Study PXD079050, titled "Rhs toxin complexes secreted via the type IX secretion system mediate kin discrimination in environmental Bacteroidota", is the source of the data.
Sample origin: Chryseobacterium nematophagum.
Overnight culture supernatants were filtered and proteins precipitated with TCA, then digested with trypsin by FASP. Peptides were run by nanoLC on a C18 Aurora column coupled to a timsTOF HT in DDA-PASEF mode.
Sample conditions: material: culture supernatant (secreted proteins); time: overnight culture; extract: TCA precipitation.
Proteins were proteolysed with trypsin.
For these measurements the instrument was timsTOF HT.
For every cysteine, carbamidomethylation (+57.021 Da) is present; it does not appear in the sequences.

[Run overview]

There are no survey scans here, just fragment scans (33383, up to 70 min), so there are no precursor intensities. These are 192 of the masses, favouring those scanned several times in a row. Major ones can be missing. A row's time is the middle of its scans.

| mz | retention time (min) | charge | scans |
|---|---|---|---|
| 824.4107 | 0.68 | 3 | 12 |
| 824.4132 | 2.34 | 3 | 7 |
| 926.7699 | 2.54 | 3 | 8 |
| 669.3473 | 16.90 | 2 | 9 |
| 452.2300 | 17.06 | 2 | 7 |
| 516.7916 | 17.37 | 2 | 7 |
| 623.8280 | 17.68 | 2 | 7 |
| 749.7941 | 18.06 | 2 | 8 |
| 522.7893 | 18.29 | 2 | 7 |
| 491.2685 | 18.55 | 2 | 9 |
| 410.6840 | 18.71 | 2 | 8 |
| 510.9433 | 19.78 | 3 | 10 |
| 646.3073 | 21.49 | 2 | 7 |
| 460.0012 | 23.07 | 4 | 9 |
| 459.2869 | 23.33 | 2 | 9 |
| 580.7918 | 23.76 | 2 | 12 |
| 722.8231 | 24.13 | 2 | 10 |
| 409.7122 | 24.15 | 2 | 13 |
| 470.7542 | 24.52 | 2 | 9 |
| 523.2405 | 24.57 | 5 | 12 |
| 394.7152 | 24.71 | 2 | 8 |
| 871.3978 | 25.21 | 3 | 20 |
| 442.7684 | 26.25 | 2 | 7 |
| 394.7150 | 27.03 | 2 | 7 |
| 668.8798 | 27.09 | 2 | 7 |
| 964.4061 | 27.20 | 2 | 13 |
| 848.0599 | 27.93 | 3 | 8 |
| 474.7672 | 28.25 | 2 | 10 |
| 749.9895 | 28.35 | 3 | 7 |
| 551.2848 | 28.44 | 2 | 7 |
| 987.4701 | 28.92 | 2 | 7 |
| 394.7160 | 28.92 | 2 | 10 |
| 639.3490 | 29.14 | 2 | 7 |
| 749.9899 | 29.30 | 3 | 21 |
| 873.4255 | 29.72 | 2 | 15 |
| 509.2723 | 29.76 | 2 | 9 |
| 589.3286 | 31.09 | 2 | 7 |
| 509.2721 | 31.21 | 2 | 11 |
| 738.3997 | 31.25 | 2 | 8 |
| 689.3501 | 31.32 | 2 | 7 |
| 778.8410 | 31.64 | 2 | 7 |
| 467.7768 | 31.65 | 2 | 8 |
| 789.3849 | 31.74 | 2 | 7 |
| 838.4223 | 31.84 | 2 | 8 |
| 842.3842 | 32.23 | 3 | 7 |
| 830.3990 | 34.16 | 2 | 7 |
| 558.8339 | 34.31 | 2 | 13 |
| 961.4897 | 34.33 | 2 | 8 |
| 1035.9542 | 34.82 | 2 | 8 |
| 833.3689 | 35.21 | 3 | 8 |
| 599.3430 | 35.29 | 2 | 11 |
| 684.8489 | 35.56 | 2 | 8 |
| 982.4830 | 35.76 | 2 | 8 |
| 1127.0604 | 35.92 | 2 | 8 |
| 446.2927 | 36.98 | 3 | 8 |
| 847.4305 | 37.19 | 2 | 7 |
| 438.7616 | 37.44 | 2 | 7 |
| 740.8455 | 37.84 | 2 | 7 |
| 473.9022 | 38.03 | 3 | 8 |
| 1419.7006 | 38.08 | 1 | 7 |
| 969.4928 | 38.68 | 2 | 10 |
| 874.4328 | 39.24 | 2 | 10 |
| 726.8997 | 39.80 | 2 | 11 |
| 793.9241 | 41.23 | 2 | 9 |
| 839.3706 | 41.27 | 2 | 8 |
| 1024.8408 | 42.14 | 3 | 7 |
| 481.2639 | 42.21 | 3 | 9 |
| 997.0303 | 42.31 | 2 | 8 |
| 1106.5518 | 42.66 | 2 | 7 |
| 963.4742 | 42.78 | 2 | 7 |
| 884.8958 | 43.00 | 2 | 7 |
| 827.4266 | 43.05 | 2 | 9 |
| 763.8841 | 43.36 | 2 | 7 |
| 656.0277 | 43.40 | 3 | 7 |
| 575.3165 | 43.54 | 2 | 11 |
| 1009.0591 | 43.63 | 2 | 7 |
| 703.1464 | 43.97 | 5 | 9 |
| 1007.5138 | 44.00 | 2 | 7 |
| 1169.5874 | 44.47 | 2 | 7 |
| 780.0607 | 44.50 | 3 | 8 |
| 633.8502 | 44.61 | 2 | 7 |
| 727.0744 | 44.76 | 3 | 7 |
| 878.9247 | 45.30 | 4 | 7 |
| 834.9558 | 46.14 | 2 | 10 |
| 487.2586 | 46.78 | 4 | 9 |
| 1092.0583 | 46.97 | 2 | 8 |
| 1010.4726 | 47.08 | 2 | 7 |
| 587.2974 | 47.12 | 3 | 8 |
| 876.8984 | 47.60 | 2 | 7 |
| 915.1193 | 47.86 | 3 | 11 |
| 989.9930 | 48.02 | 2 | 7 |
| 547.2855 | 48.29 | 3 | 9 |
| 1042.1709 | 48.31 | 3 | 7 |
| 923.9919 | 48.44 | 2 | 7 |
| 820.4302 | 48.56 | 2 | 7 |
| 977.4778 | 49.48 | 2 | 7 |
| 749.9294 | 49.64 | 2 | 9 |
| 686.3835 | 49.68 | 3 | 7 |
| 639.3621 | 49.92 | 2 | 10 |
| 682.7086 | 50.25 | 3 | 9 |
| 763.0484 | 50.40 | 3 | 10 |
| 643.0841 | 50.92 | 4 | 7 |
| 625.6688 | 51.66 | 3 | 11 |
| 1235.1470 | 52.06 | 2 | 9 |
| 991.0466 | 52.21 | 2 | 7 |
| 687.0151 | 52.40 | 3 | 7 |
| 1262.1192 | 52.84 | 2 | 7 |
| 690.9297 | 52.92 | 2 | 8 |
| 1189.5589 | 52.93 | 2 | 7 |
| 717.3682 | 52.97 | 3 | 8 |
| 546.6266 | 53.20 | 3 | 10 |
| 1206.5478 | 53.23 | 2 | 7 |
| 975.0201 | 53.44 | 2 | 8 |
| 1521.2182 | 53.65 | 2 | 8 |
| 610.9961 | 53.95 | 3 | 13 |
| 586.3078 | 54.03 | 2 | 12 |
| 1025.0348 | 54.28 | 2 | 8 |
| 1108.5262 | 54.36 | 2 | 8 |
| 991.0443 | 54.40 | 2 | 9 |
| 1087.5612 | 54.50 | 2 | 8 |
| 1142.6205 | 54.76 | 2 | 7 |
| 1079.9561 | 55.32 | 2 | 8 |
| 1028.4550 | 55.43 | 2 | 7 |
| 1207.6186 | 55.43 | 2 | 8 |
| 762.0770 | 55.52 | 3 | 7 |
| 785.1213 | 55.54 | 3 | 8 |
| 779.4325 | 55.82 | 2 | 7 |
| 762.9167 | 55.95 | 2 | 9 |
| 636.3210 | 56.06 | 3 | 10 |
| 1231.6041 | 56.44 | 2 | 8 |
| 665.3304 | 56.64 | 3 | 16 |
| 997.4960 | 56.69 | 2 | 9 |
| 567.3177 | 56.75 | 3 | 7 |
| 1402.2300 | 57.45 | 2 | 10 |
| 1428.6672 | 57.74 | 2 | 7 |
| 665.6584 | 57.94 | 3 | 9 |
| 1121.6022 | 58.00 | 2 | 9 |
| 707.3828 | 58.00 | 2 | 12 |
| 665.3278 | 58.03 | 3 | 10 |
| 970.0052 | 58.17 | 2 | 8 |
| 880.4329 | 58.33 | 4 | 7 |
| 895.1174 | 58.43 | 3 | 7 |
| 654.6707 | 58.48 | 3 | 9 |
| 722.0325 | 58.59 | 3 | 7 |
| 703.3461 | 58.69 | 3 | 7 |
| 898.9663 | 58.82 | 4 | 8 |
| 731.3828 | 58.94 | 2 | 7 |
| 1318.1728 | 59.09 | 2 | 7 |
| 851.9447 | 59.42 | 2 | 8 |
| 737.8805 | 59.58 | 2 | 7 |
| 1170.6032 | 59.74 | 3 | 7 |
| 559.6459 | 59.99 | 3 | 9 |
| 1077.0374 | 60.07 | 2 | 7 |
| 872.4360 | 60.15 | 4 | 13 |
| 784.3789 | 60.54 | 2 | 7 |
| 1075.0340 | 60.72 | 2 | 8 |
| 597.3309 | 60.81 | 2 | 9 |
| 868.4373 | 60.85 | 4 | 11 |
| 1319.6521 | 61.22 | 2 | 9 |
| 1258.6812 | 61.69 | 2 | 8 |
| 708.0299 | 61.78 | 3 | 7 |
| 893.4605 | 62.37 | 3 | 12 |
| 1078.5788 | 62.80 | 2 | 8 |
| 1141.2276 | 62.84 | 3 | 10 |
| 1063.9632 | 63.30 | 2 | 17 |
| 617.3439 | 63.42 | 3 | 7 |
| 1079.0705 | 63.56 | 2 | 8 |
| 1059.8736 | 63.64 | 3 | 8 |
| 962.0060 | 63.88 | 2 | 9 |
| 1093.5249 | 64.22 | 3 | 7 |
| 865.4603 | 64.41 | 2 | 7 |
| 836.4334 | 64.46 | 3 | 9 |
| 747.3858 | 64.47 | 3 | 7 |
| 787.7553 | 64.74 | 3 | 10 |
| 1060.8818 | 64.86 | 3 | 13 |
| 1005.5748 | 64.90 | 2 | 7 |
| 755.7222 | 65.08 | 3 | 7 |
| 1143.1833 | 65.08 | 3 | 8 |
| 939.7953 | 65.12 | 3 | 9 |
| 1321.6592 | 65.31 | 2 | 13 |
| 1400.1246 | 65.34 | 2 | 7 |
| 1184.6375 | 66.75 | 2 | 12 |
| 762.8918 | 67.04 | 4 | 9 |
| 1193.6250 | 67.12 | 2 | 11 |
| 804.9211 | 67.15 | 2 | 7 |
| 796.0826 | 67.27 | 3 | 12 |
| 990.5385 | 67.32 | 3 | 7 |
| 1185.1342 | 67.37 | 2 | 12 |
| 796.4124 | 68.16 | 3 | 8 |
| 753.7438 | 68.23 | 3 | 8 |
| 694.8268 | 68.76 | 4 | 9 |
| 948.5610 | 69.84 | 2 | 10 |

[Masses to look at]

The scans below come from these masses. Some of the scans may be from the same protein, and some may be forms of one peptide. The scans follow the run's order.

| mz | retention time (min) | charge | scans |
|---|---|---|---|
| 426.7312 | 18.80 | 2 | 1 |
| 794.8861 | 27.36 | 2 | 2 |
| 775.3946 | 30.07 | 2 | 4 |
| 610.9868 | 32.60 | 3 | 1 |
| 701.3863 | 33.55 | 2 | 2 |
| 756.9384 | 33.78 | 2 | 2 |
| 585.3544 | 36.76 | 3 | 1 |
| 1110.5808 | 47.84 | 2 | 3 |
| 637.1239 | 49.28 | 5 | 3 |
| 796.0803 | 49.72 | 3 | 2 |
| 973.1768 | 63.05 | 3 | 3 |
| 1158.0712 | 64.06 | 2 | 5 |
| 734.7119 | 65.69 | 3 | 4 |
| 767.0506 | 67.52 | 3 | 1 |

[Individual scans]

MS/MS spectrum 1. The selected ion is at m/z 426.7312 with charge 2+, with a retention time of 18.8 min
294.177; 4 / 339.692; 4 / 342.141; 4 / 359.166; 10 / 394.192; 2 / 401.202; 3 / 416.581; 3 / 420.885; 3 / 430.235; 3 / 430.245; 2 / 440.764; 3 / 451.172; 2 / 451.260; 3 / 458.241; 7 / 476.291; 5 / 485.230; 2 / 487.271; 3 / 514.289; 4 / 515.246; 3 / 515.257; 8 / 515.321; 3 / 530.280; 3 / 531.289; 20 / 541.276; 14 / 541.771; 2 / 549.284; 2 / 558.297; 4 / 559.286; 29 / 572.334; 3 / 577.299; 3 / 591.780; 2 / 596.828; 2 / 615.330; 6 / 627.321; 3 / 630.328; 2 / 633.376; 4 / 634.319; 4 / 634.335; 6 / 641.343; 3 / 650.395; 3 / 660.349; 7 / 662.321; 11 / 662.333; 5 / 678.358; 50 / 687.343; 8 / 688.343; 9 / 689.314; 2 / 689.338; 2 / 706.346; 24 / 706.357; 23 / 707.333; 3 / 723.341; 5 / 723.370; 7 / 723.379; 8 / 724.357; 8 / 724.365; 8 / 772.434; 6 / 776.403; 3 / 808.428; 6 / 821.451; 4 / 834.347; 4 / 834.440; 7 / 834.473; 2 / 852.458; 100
Peak annotations: 294.177 y2, 342.141 b3-NH3, 359.166 b3, 458.241 b4, 476.291 y4-H2O, 531.289 a5, 541.276 b5-H2O, 559.286 b5, 633.376 y5-NH3, 650.395 y5, 678.358 a6, 688.343 b6-H2O, 689.314 b6-NH3, 706.357 b6, 852.458 precursor
Best hit: SDRVTFK (prob. 95%)
From: Antithrombin-III (SERPINC1, P41361, Bos taurus), a common contaminant

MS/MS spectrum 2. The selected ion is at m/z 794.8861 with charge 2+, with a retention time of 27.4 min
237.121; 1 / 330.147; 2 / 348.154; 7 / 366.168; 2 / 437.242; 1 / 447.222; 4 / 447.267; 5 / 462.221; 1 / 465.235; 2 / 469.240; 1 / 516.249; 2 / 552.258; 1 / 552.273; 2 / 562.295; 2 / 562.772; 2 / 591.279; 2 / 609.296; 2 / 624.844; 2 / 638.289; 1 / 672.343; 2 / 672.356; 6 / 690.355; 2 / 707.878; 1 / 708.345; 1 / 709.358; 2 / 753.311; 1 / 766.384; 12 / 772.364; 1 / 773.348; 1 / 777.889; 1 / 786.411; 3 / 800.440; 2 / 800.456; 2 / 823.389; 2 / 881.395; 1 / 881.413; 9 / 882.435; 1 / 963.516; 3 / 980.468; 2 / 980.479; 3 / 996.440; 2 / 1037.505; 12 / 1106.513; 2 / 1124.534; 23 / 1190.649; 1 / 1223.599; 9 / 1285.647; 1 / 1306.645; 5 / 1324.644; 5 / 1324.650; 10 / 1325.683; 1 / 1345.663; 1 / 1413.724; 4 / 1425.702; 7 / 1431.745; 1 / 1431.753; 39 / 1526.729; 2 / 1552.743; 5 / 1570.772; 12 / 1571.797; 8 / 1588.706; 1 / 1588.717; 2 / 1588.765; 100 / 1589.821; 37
Peak annotations: 237.121 a2, 348.154 b3-H2O, 366.168 b3, 437.242 a4, 447.222 b4-H2O, 447.267 y4, 465.235 b4, 552.273 b5, 562.295 y5, 562.772 y11^2, 591.279 b6-H2O, 609.296 b6, 690.355 b7-H2O, 708.345 b7, 709.358 y6, 766.384 y7, 823.389 b8, 881.413 y8, 980.479 y9, 1037.505 y10, 1106.513 y11-H2O, 1124.534 y11, 1223.599 y12, 1306.645 y13-H2O, 1324.650 y13, 1425.702 y14, 1588.765 precursor
Best hit: YTTVSGVDGFDGSRK (prob. 99%)
From: Ferredoxin--NADP reductase (D1632_15235, A0A3M7LAA7)

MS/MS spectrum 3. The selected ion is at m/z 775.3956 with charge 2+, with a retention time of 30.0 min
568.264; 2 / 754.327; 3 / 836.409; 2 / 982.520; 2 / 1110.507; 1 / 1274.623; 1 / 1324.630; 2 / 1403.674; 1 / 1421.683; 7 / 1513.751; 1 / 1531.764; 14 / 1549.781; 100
Peak annotations: 568.264 y4, 754.327 y6, 982.520 b9, 1110.507 y9, 1274.623 b11, 1324.630 y11, 1403.674 b12, 1421.683 y12, 1549.781 precursor
Best hit: KPTIENIADYEEK (prob. 90%)
From: Ferredoxin--NADP reductase (D1632_15235, A0A3M7LAA7)

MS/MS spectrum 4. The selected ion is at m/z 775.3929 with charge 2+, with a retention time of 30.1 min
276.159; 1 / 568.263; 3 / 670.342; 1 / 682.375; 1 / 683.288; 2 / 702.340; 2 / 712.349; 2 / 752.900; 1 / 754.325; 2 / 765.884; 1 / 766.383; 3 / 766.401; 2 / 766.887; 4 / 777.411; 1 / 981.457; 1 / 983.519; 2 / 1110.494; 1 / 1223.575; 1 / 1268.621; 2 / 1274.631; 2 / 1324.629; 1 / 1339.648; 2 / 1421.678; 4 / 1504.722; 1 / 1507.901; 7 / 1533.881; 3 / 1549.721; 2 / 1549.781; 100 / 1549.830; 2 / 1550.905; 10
The same precursor as scan 3 and at about the same time. The peaks in common include that scan's b11, y4, y6, y9, y11 and y12.
Peak annotations: 276.159 y2, 568.263 y4, 683.288 y5, 702.340 b12^2, 754.325 y6, 766.383 precursor-H2O^2, 766.887 precursor-NH3^2, 981.457 y8, 1110.494 y9, 1223.575 y10, 1274.631 b11, 1324.629 y11, 1421.678 y12, 1549.781 precursor
Best hit: KPTIENIADYEEK (prob. 99%)
From: Ferredoxin--NADP reductase (D1632_15235, A0A3M7LAA7)

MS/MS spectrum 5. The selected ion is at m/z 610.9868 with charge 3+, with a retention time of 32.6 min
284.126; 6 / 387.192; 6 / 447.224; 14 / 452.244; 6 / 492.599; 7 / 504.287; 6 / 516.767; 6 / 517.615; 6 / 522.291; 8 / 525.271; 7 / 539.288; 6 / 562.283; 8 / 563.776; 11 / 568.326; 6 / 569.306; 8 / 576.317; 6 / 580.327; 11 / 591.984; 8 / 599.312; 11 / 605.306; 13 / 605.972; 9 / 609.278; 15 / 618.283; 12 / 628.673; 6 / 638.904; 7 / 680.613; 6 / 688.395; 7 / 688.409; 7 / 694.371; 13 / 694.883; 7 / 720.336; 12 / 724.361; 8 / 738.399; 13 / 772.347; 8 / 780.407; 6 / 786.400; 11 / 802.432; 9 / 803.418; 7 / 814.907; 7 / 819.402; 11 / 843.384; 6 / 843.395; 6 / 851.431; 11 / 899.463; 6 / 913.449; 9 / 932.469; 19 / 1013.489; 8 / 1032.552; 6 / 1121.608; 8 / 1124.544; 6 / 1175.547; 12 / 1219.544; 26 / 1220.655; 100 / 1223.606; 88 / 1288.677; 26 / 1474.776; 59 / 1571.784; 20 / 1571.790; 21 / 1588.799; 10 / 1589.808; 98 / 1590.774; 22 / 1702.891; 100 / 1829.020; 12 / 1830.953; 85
Peak annotations: 447.224 y4, 525.271 b6-H2O, 563.776 b11-NH3^2, 580.327 y10^2, 591.984 y16^3, 605.306 precursor-NH3^3, 688.395 y6, 694.371 y12^2, 786.400 y7-NH3, 803.418 y7, 932.469 y8, 1288.677 y11, 1474.776 y13, 1571.790 y14-H2O, 1589.808 y14, 1702.891 y15, 1830.953 precursor
Best hit: GALDSVEKVQ[Deamidated]DLKNEGK (prob. 98%)
From: Ferredoxin--NADP reductase (D1632_15235, A0A3M7LAA7)

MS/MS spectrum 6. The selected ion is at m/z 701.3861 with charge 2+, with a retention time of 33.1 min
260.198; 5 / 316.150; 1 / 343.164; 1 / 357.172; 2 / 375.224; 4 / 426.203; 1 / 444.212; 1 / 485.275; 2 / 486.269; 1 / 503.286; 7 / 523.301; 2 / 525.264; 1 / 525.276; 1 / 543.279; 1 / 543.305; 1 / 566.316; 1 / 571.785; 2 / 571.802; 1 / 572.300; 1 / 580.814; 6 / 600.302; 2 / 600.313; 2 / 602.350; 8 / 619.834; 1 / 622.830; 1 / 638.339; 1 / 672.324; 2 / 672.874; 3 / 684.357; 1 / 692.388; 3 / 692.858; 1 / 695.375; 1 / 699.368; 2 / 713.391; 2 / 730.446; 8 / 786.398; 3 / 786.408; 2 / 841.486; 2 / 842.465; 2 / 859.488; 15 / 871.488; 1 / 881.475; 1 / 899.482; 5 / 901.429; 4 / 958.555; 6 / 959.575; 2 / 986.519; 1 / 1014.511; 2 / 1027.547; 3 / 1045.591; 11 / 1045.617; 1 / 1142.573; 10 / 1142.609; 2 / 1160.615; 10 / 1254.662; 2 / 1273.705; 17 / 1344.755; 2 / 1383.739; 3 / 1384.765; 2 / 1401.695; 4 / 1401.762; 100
Against scan 5, the neutral mass is about 429.18 Da lighter. Shifted by that mass: scan 5's y8 to 503.286 (y4 here), y11 to 859.488 (y7 here), y13 to 1045.591 (y9 here), y14 to 1160.615 (y10 here), y15 to 1273.705 (y11 here).
Peak annotations: 260.198 y2, 316.150 internal-LDS, 343.164 internal-VQD, 357.172 b4, 375.224 y3, 426.203 b5-H2O, 444.212 b5, 485.275 y4-H2O, 503.286 y4, 523.301 y9^2, 525.264 b6-H2O, 543.279 b6, 571.785 b11^2, 571.802 y10-H2O^2, 572.300 y10-NH3^2, 580.814 y10^2, 602.350 y5, 672.324 b7, 672.874 y12^2, 692.388 precursor-H2O^2, 692.858 precursor-NH3^2, 730.446 y6, 841.486 y7-H2O, 842.465 y7-NH3, 859.488 y7, 871.488 a9, 881.475 b9-H2O, 899.482 b9, 958.555 y8, 1027.547 b10, 1045.591 y9, 1142.573 b11, 1142.609 y10-H2O, 1160.615 y10, 1273.705 y11, 1344.755 y12, 1401.762 precursor
Best hit: GALDSVEKVQDLK (prob. 99%)
From: Ferredoxin--NADP reductase (D1632_15235, A0A3M7LAA7)

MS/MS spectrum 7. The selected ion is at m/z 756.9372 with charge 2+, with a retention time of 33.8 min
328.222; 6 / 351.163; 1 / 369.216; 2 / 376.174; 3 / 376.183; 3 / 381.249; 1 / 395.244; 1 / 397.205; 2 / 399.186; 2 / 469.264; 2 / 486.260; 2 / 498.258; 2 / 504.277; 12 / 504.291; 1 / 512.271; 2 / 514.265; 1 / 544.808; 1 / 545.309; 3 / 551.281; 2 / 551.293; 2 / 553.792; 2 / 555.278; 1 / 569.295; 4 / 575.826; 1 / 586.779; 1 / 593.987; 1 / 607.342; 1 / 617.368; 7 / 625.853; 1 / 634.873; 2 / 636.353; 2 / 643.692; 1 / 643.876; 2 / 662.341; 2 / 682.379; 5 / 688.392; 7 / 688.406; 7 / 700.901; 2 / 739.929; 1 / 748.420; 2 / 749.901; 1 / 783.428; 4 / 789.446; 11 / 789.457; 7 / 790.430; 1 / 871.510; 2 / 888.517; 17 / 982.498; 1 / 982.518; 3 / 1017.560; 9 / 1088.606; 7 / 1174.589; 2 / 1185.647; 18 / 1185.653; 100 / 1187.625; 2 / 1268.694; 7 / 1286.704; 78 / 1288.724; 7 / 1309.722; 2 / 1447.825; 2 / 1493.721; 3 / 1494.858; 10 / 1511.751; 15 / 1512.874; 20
Peak annotations: 328.222 b3, 376.183 y4, 397.205 internal-PAEV, 399.186 internal-TPAE, 486.260 y5-H2O, 498.258 internal-PAEVT, 504.277 y5, 544.808 y11^2, 569.295 internal-PAEVTA, 607.342 b6-H2O, 617.368 y6, 688.392 y7, 748.420 precursor-NH3^2, 789.446 y8, 888.517 y9, 1017.560 y10, 1088.606 y11, 1185.647 y12, 1268.694 y13-H2O, 1286.704 y13, 1309.722 b13
Best hit: LITPAEVTAIKGDGK (prob. 99%)
From: Ferredoxin--NADP reductase (D1632_15235, A0A3M7LAA7)

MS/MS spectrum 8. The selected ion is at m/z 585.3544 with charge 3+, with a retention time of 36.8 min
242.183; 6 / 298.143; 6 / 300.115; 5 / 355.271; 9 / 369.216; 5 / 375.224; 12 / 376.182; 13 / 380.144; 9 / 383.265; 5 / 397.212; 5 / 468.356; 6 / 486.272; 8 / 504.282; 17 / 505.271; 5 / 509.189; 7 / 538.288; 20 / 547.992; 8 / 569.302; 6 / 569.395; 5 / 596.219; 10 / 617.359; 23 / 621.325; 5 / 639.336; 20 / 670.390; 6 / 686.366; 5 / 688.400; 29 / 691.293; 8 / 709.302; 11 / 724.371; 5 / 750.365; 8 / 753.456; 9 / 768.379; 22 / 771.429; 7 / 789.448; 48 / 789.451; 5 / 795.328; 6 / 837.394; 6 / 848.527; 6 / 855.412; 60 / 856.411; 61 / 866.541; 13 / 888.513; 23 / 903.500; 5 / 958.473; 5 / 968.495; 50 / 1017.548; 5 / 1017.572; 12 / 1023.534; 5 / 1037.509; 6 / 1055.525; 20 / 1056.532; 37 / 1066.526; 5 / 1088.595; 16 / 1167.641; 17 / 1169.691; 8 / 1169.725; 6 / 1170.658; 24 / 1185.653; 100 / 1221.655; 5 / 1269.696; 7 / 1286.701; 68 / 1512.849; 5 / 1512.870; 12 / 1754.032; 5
Against scan 7, this peptide measures about 241.18 Da heavier. Shared peaks include scan 7's y6, y7, y8, y9, y10, y11, y12 and y13. Shifted by that mass: scan 7's b3 to 569.395 (b5 here).
Peak annotations: 242.183 b2, 355.271 b3, 376.182 y4, 397.212 internal-PAEV, 468.356 b4, 486.272 y5-H2O, 504.282 y5, 569.395 b5, 617.359 y6, 670.390 y7-H2O, 688.400 y7, 771.429 y8-H2O, 789.448 y8, 848.527 b8-H2O, 866.541 b8, 888.513 y9, 1017.548 y10, 1088.595 y11, 1167.641 y12-H2O, 1185.653 y12, 1286.701 y13, 1512.870 y15
Best hit: IKLITPAEVTAIKGDGK (prob. 99%)
From: Ferredoxin--NADP reductase (D1632_15235, A0A3M7LAA7)

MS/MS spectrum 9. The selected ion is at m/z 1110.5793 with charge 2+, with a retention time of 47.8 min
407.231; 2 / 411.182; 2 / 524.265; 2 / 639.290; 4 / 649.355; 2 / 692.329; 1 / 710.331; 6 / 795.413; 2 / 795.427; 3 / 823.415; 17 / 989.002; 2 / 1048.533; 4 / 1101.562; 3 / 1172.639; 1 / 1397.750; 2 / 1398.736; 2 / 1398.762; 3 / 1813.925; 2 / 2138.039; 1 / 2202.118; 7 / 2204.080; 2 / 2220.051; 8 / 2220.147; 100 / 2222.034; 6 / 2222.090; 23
Peak annotations: 407.231 y3, 411.182 b3, 524.265 b4, 639.290 b5, 649.355 y5, 692.329 b6-H2O, 710.331 b6, 823.415 b7, 989.002 b18^2, 1048.533 b9, 1101.562 precursor-H2O^2, 1172.639 y11, 1397.750 y13, 1813.925 b17, 2220.147 precursor
Best hit: CHIIDALPQPGGQLAELYPK (prob. 90%)
From: Ferredoxin--NADP reductase (D1632_15235, A0A3M7LAA7)

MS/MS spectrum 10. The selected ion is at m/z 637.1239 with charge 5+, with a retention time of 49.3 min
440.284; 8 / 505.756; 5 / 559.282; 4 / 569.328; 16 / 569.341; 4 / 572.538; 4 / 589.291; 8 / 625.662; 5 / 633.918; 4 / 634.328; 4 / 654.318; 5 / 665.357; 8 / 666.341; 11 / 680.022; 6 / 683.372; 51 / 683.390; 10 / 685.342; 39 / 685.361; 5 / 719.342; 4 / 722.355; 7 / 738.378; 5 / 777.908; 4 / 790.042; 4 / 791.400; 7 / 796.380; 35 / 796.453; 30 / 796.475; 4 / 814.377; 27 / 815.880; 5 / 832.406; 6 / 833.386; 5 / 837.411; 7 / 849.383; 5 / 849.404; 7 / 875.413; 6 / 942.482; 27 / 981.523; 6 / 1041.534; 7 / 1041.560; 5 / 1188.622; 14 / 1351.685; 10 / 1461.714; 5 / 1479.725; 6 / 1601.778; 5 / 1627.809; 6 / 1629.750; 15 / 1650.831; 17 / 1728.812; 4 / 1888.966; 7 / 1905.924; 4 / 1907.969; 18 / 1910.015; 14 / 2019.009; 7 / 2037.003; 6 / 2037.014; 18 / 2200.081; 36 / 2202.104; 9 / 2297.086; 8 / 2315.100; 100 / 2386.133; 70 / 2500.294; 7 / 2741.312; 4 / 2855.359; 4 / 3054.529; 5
Relative to scan 4, this peptide measures about 1631.81 Da heavier. Shifted by that mass: scan 4's y2 to 1907.969 (y15 here), y4 to 2200.081 (y17 here), y5 to 2315.100 (y18 here), y6 to 2386.133 (y19 here), y10 to 2855.359 (y23 here).
Peak annotations: 440.284 b4, 569.328 b5, 665.357 b6-H2O, 666.341 b6-NH3, 683.372 b6, 685.342 y5, 796.380 y6-H2O, 796.453 b7, 814.377 y6, 942.482 y7, 1041.560 y8, 1188.622 y9, 1351.685 y10, 1650.831 y13, 1907.969 y15, 2019.009 y16-H2O, 2037.003 y16, 2200.081 y17, 2297.086 y18-H2O, 2315.100 y18, 2386.133 y19, 2855.359 y23
Best hit: KPTIENIADYEEKGLEYFVKEPEHFR (prob. 99%)
From: Ferredoxin--NADP reductase (D1632_15235, A0A3M7LAA7)

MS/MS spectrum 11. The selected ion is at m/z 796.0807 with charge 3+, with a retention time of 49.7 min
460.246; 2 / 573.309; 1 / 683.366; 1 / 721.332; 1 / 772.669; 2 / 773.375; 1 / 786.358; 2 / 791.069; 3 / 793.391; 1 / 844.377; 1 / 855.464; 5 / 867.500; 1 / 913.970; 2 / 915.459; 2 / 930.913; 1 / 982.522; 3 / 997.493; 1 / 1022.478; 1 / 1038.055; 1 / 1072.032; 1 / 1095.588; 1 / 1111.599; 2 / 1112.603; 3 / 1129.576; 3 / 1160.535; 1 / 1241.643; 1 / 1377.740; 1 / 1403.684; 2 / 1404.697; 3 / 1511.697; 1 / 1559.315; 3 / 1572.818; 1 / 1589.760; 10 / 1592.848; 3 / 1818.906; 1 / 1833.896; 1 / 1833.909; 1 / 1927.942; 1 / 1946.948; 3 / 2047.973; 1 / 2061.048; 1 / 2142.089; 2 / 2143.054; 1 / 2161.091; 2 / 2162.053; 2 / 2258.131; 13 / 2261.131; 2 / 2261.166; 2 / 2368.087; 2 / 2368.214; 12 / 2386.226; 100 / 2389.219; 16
Against scan 10, this peptide measures about 795.36 Da lighter. The peaks in common include scan 10's b6. Moved by the same mass: scan 10's y13 to 855.464 (y7 here), y15 to 1112.603 (y9 here), y16 to 1241.643 (y10 here), y17 to 1404.697 (y11 here).
Peak annotations: 683.366 b6, 855.464 y7, 867.500 b8, 982.522 b9, 997.493 b17^2, 1072.032 y18-H2O^2, 1095.588 y9-NH3, 1112.603 y9, 1129.576 y19^2, 1241.643 y10, 1403.684 b12, 1404.697 y11, 1946.948 y16, 2143.054 y18-H2O, 2161.091 y18, 2258.131 y19, 2386.226 precursor
Best hit: KPTIENIADYEEKGLEYFVK (prob. 99%)
From: Ferredoxin--NADP reductase (D1632_15235, A0A3M7LAA7)

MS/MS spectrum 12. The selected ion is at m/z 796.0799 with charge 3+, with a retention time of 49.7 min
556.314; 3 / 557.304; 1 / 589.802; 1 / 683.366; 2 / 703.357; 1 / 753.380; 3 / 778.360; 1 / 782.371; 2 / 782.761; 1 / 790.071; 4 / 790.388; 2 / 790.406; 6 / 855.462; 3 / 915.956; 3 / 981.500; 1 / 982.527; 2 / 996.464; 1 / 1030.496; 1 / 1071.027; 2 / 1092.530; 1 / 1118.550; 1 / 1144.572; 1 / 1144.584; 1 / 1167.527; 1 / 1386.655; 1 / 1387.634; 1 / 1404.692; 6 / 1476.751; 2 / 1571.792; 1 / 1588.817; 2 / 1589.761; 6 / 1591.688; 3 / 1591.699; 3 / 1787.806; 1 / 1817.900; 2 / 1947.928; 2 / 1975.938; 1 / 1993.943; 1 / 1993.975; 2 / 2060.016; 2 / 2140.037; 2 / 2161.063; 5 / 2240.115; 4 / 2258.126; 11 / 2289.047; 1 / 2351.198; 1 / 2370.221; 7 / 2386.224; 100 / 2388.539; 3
The same precursor as scan 11 and at about the same time. Shared peaks include scan 11's b6, b9, y7, y11, y18 and y19.
Peak annotations: 556.314 y4, 683.366 b6, 753.380 y19^3, 790.071 precursor-H2O^3, 790.406 precursor-NH3^3, 855.462 y7, 915.956 b16^2, 982.527 b9, 1071.027 b18^2, 1386.655 b12-NH3, 1404.692 y11, 1817.900 y15, 1975.938 b17-H2O, 1993.975 b17, 2060.016 y17, 2161.063 y18, 2240.115 b19, 2258.126 y19, 2386.224 precursor
Best hit: KPTIENIADYEEKGLEYFVK (prob. 99%)
From: Ferredoxin--NADP reductase (D1632_15235, A0A3M7LAA7)

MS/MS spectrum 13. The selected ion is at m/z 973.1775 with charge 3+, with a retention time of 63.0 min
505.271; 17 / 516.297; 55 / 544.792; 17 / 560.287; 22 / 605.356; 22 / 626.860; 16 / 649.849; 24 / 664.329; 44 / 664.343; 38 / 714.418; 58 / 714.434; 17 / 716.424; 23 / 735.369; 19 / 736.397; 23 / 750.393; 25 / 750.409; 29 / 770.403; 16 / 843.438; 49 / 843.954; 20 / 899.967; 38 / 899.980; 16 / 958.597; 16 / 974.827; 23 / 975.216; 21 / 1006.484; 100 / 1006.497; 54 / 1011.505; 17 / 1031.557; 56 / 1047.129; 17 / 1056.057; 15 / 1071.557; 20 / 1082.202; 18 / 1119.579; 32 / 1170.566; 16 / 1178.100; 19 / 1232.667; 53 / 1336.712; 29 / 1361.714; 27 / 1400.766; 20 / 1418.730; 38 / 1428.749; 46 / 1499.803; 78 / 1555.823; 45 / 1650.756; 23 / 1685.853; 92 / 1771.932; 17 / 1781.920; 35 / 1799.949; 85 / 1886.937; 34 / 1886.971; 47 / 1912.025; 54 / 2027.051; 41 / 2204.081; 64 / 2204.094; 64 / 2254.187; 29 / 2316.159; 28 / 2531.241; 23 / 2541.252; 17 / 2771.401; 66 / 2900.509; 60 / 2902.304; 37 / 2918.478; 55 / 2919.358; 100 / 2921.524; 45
Peak annotations: 560.287 y9^2, 664.329 y5, 714.418 b6, 750.393 b14^2, 770.403 b15-NH3^2, 843.438 b16^2, 899.967 b17^2, 1006.484 y8, 1031.557 b9, 1119.579 y9, 1232.667 y10, 1361.714 y11, 1400.766 a13, 1418.730 y12, 1428.749 b13, 1499.803 b14, 1685.853 b16, 1781.920 b17-NH3, 1886.937 y17, 1912.025 b18, 2027.051 b19, 2204.094 y20, 2254.187 b21, 2771.401 b25
Best hit: KPIFDIPGYPSVNAGELIDNLM[Oxidation]EQIK (prob. 90%)
From: Ferredoxin--NADP reductase (D1632_15235, A0A3M7LAA7)

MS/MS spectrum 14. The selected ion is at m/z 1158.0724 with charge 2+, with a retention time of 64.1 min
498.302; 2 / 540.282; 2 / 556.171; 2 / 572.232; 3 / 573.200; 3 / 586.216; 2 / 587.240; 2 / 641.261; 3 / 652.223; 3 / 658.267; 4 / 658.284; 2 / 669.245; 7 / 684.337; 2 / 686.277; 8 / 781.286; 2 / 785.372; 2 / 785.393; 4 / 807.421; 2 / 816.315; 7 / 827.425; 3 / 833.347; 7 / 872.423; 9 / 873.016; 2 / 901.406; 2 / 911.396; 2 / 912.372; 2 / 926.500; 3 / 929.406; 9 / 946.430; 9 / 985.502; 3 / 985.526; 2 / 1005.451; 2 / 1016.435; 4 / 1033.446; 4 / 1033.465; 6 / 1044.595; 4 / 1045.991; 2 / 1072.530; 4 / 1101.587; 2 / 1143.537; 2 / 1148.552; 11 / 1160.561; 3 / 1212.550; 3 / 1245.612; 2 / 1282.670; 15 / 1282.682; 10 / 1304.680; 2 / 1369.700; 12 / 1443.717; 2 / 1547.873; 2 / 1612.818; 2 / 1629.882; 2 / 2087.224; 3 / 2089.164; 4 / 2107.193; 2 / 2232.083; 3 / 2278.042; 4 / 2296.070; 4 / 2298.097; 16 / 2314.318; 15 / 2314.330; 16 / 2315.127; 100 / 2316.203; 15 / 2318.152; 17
Peak annotations: 556.171 b5-NH3, 573.200 b5, 658.284 a6, 669.245 b6-NH3, 684.337 y6, 686.277 b6, 785.393 y7, 816.315 b7-NH3, 833.347 b7, 872.423 y8, 929.406 b8-NH3, 946.430 b8, 985.502 y9, 1016.435 b9-NH3, 1033.465 b9, 1072.530 y10, 1282.670 y12, 1369.700 y13, 1443.717 b13, 1612.818 y15-NH3, 1629.882 y15, 2315.127 precursor
Best hit: NN[Deamidated]NDNIFLSPLSISTAFAM[Oxidation]TK (prob. 40%); or NNN[Deamidated]DNIFLSPLSISTAFAM[Oxidation]TK (prob. 40%); or NNNDN[Deamidated]IFLSPLSISTAFAM[Oxidation]TK (prob. 15%)
From: Antithrombin-III (SERPINC1, P41361, Bos taurus), a common contaminant

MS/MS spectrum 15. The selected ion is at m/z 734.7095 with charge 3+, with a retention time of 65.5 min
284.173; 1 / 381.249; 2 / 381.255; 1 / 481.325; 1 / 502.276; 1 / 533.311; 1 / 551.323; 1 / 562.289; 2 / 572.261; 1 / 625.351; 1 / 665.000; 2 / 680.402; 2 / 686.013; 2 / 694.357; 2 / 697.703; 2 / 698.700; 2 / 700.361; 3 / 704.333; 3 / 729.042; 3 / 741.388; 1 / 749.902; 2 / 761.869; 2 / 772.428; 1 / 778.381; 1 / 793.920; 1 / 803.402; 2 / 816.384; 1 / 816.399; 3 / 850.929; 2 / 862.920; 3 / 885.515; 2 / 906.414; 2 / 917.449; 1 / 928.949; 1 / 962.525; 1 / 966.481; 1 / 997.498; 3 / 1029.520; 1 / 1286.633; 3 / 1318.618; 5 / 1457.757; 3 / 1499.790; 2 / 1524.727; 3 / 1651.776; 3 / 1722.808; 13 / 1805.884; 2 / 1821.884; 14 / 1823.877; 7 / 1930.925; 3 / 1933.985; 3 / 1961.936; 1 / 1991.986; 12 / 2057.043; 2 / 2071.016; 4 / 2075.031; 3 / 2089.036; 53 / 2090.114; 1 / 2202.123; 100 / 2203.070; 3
Peak annotations: 284.173 y2, 381.249 b4, 502.276 y4, 562.289 b11^2, 680.402 b7, 700.361 b13^2, 704.333 y6, 729.042 precursor-NH3^3, 741.388 b14-NH3^2, 749.902 b14^2, 761.869 y13^2, 803.402 y7, 850.929 b16^2, 966.481 y8, 1651.776 y14, 1722.808 y15, 1821.884 y16, 1991.986 y18, 2071.016 y19-H2O, 2089.036 y19, 2202.123 precursor
Best hit: LPGIVAEGRS[Formyl]DLYVSDAFHK (prob. 85%); or anything else (prob. 15%)
From: Antithrombin-III (SERPINC1, P41361, Bos taurus), a common contaminant

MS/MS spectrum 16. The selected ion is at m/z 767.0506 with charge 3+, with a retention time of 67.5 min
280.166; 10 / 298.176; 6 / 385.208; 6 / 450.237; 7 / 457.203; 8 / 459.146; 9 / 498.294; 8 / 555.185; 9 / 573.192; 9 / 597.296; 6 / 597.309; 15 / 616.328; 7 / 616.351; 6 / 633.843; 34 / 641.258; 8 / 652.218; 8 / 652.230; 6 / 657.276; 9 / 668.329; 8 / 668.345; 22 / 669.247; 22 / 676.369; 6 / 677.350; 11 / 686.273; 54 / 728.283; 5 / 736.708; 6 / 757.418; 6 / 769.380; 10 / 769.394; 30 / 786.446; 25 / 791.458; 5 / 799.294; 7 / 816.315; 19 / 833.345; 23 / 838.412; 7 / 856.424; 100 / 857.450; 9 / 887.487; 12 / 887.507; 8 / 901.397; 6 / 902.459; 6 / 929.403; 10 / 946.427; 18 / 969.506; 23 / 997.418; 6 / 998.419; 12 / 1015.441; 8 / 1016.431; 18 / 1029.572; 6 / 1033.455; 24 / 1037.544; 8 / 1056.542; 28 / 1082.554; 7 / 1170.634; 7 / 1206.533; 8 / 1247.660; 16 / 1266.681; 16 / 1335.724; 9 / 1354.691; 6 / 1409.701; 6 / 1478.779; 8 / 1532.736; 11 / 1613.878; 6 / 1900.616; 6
Peak annotations: 280.166 internal-LSP-H2O, 298.176 internal-LSP, 385.208 internal-SPLS, 450.237 y4, 457.203 internal-NDNI, 459.146 b4, 498.294 internal-PLSIS, 555.185 b5-H2O, 573.192 b5, 597.309 y5, 633.843 y12^2, 668.345 y6, 669.247 b6-NH3, 677.350 y13^2, 686.273 b6, 769.394 y7, 816.315 b7-NH3, 833.345 b7, 838.412 y8-H2O, 856.424 y8, 929.403 b8-NH3, 946.427 b8, 969.506 y9, 1015.441 b9-H2O, 1016.431 b9-NH3, 1033.455 b9, 1056.542 y10, 1266.681 y12, 1613.878 y15
Best hit: NN[Deamidated]NDNIFLSPLSISTAFAMTK (prob. 55%); or NNN[Deamidated]DNIFLSPLSISTAFAMTK (prob. 30%); or N[Deamidated]NNDNIFLSPLSISTAFAMTK (prob. 10%)
From: Antithrombin-III (SERPINC1, P41361, Bos taurus), a common contaminant

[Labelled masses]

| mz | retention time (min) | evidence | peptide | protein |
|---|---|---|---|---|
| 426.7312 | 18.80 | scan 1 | SDRVTFK | SERPINC1 of Bos taurus, a contaminant |
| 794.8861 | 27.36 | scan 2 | YTTVSGVDGFDGSRK | Ferredoxin--NADP reductase (A0A3M7LAA7) |
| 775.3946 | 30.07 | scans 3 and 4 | KPTIENIADYEEK | Ferredoxin--NADP reductase (A0A3M7LAA7) |
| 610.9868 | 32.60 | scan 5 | GALDSVEKVQ[Deamidated]DLKNEGK | Ferredoxin--NADP reductase (A0A3M7LAA7) |
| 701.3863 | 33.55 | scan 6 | GALDSVEKVQDLK | Ferredoxin--NADP reductase (A0A3M7LAA7) |
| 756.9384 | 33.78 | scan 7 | LITPAEVTAIKGDGK | Ferredoxin--NADP reductase (A0A3M7LAA7) |
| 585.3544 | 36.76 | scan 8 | IKLITPAEVTAIKGDGK | Ferredoxin--NADP reductase (A0A3M7LAA7) |
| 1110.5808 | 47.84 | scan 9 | CHIIDALPQPGGQLAELYPK | Ferredoxin--NADP reductase (A0A3M7LAA7) |
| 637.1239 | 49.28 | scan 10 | KPTIENIADYEEKGLEYFVKEPEHFR | Ferredoxin--NADP reductase (A0A3M7LAA7) |
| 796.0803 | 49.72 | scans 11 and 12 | KPTIENIADYEEKGLEYFVK | Ferredoxin--NADP reductase (A0A3M7LAA7) |
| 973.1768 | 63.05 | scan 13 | KPIFDIPGYPSVNAGELIDNLM[Oxidation]EQIK | Ferredoxin--NADP reductase (A0A3M7LAA7) |
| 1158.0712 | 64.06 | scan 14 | NN[Deamidated]NDNIFLSPLSISTAFAM[Oxidation]TK (site uncertain) | SERPINC1 of Bos taurus, a contaminant |
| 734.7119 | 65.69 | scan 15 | LPGIVAEGRS[Formyl]DLYVSDAFHK | SERPINC1 of Bos taurus, a contaminant |
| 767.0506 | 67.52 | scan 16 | NN[Deamidated]NDNIFLSPLSISTAFAMTK (site uncertain) | SERPINC1 of Bos taurus, a contaminant |

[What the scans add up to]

- Scans 1, 14, 15 and 16: 3 peptides of Antithrombin-III (SERPINC1, P41361, Bos taurus), a common contaminant. These scans cover residues 104-124, 384-403 and 430-436 of its 465 residues.
- Scans 2, 3, 4, 5, 6, 7, 8, 9, 10, 11, 12 and 13: 10 peptides of Ferredoxin--NADP reductase (D1632_15235, A0A3M7LAA7). These scans cover residues 29-74, 125-150, 188-221 and 326-340 of its 351 residues.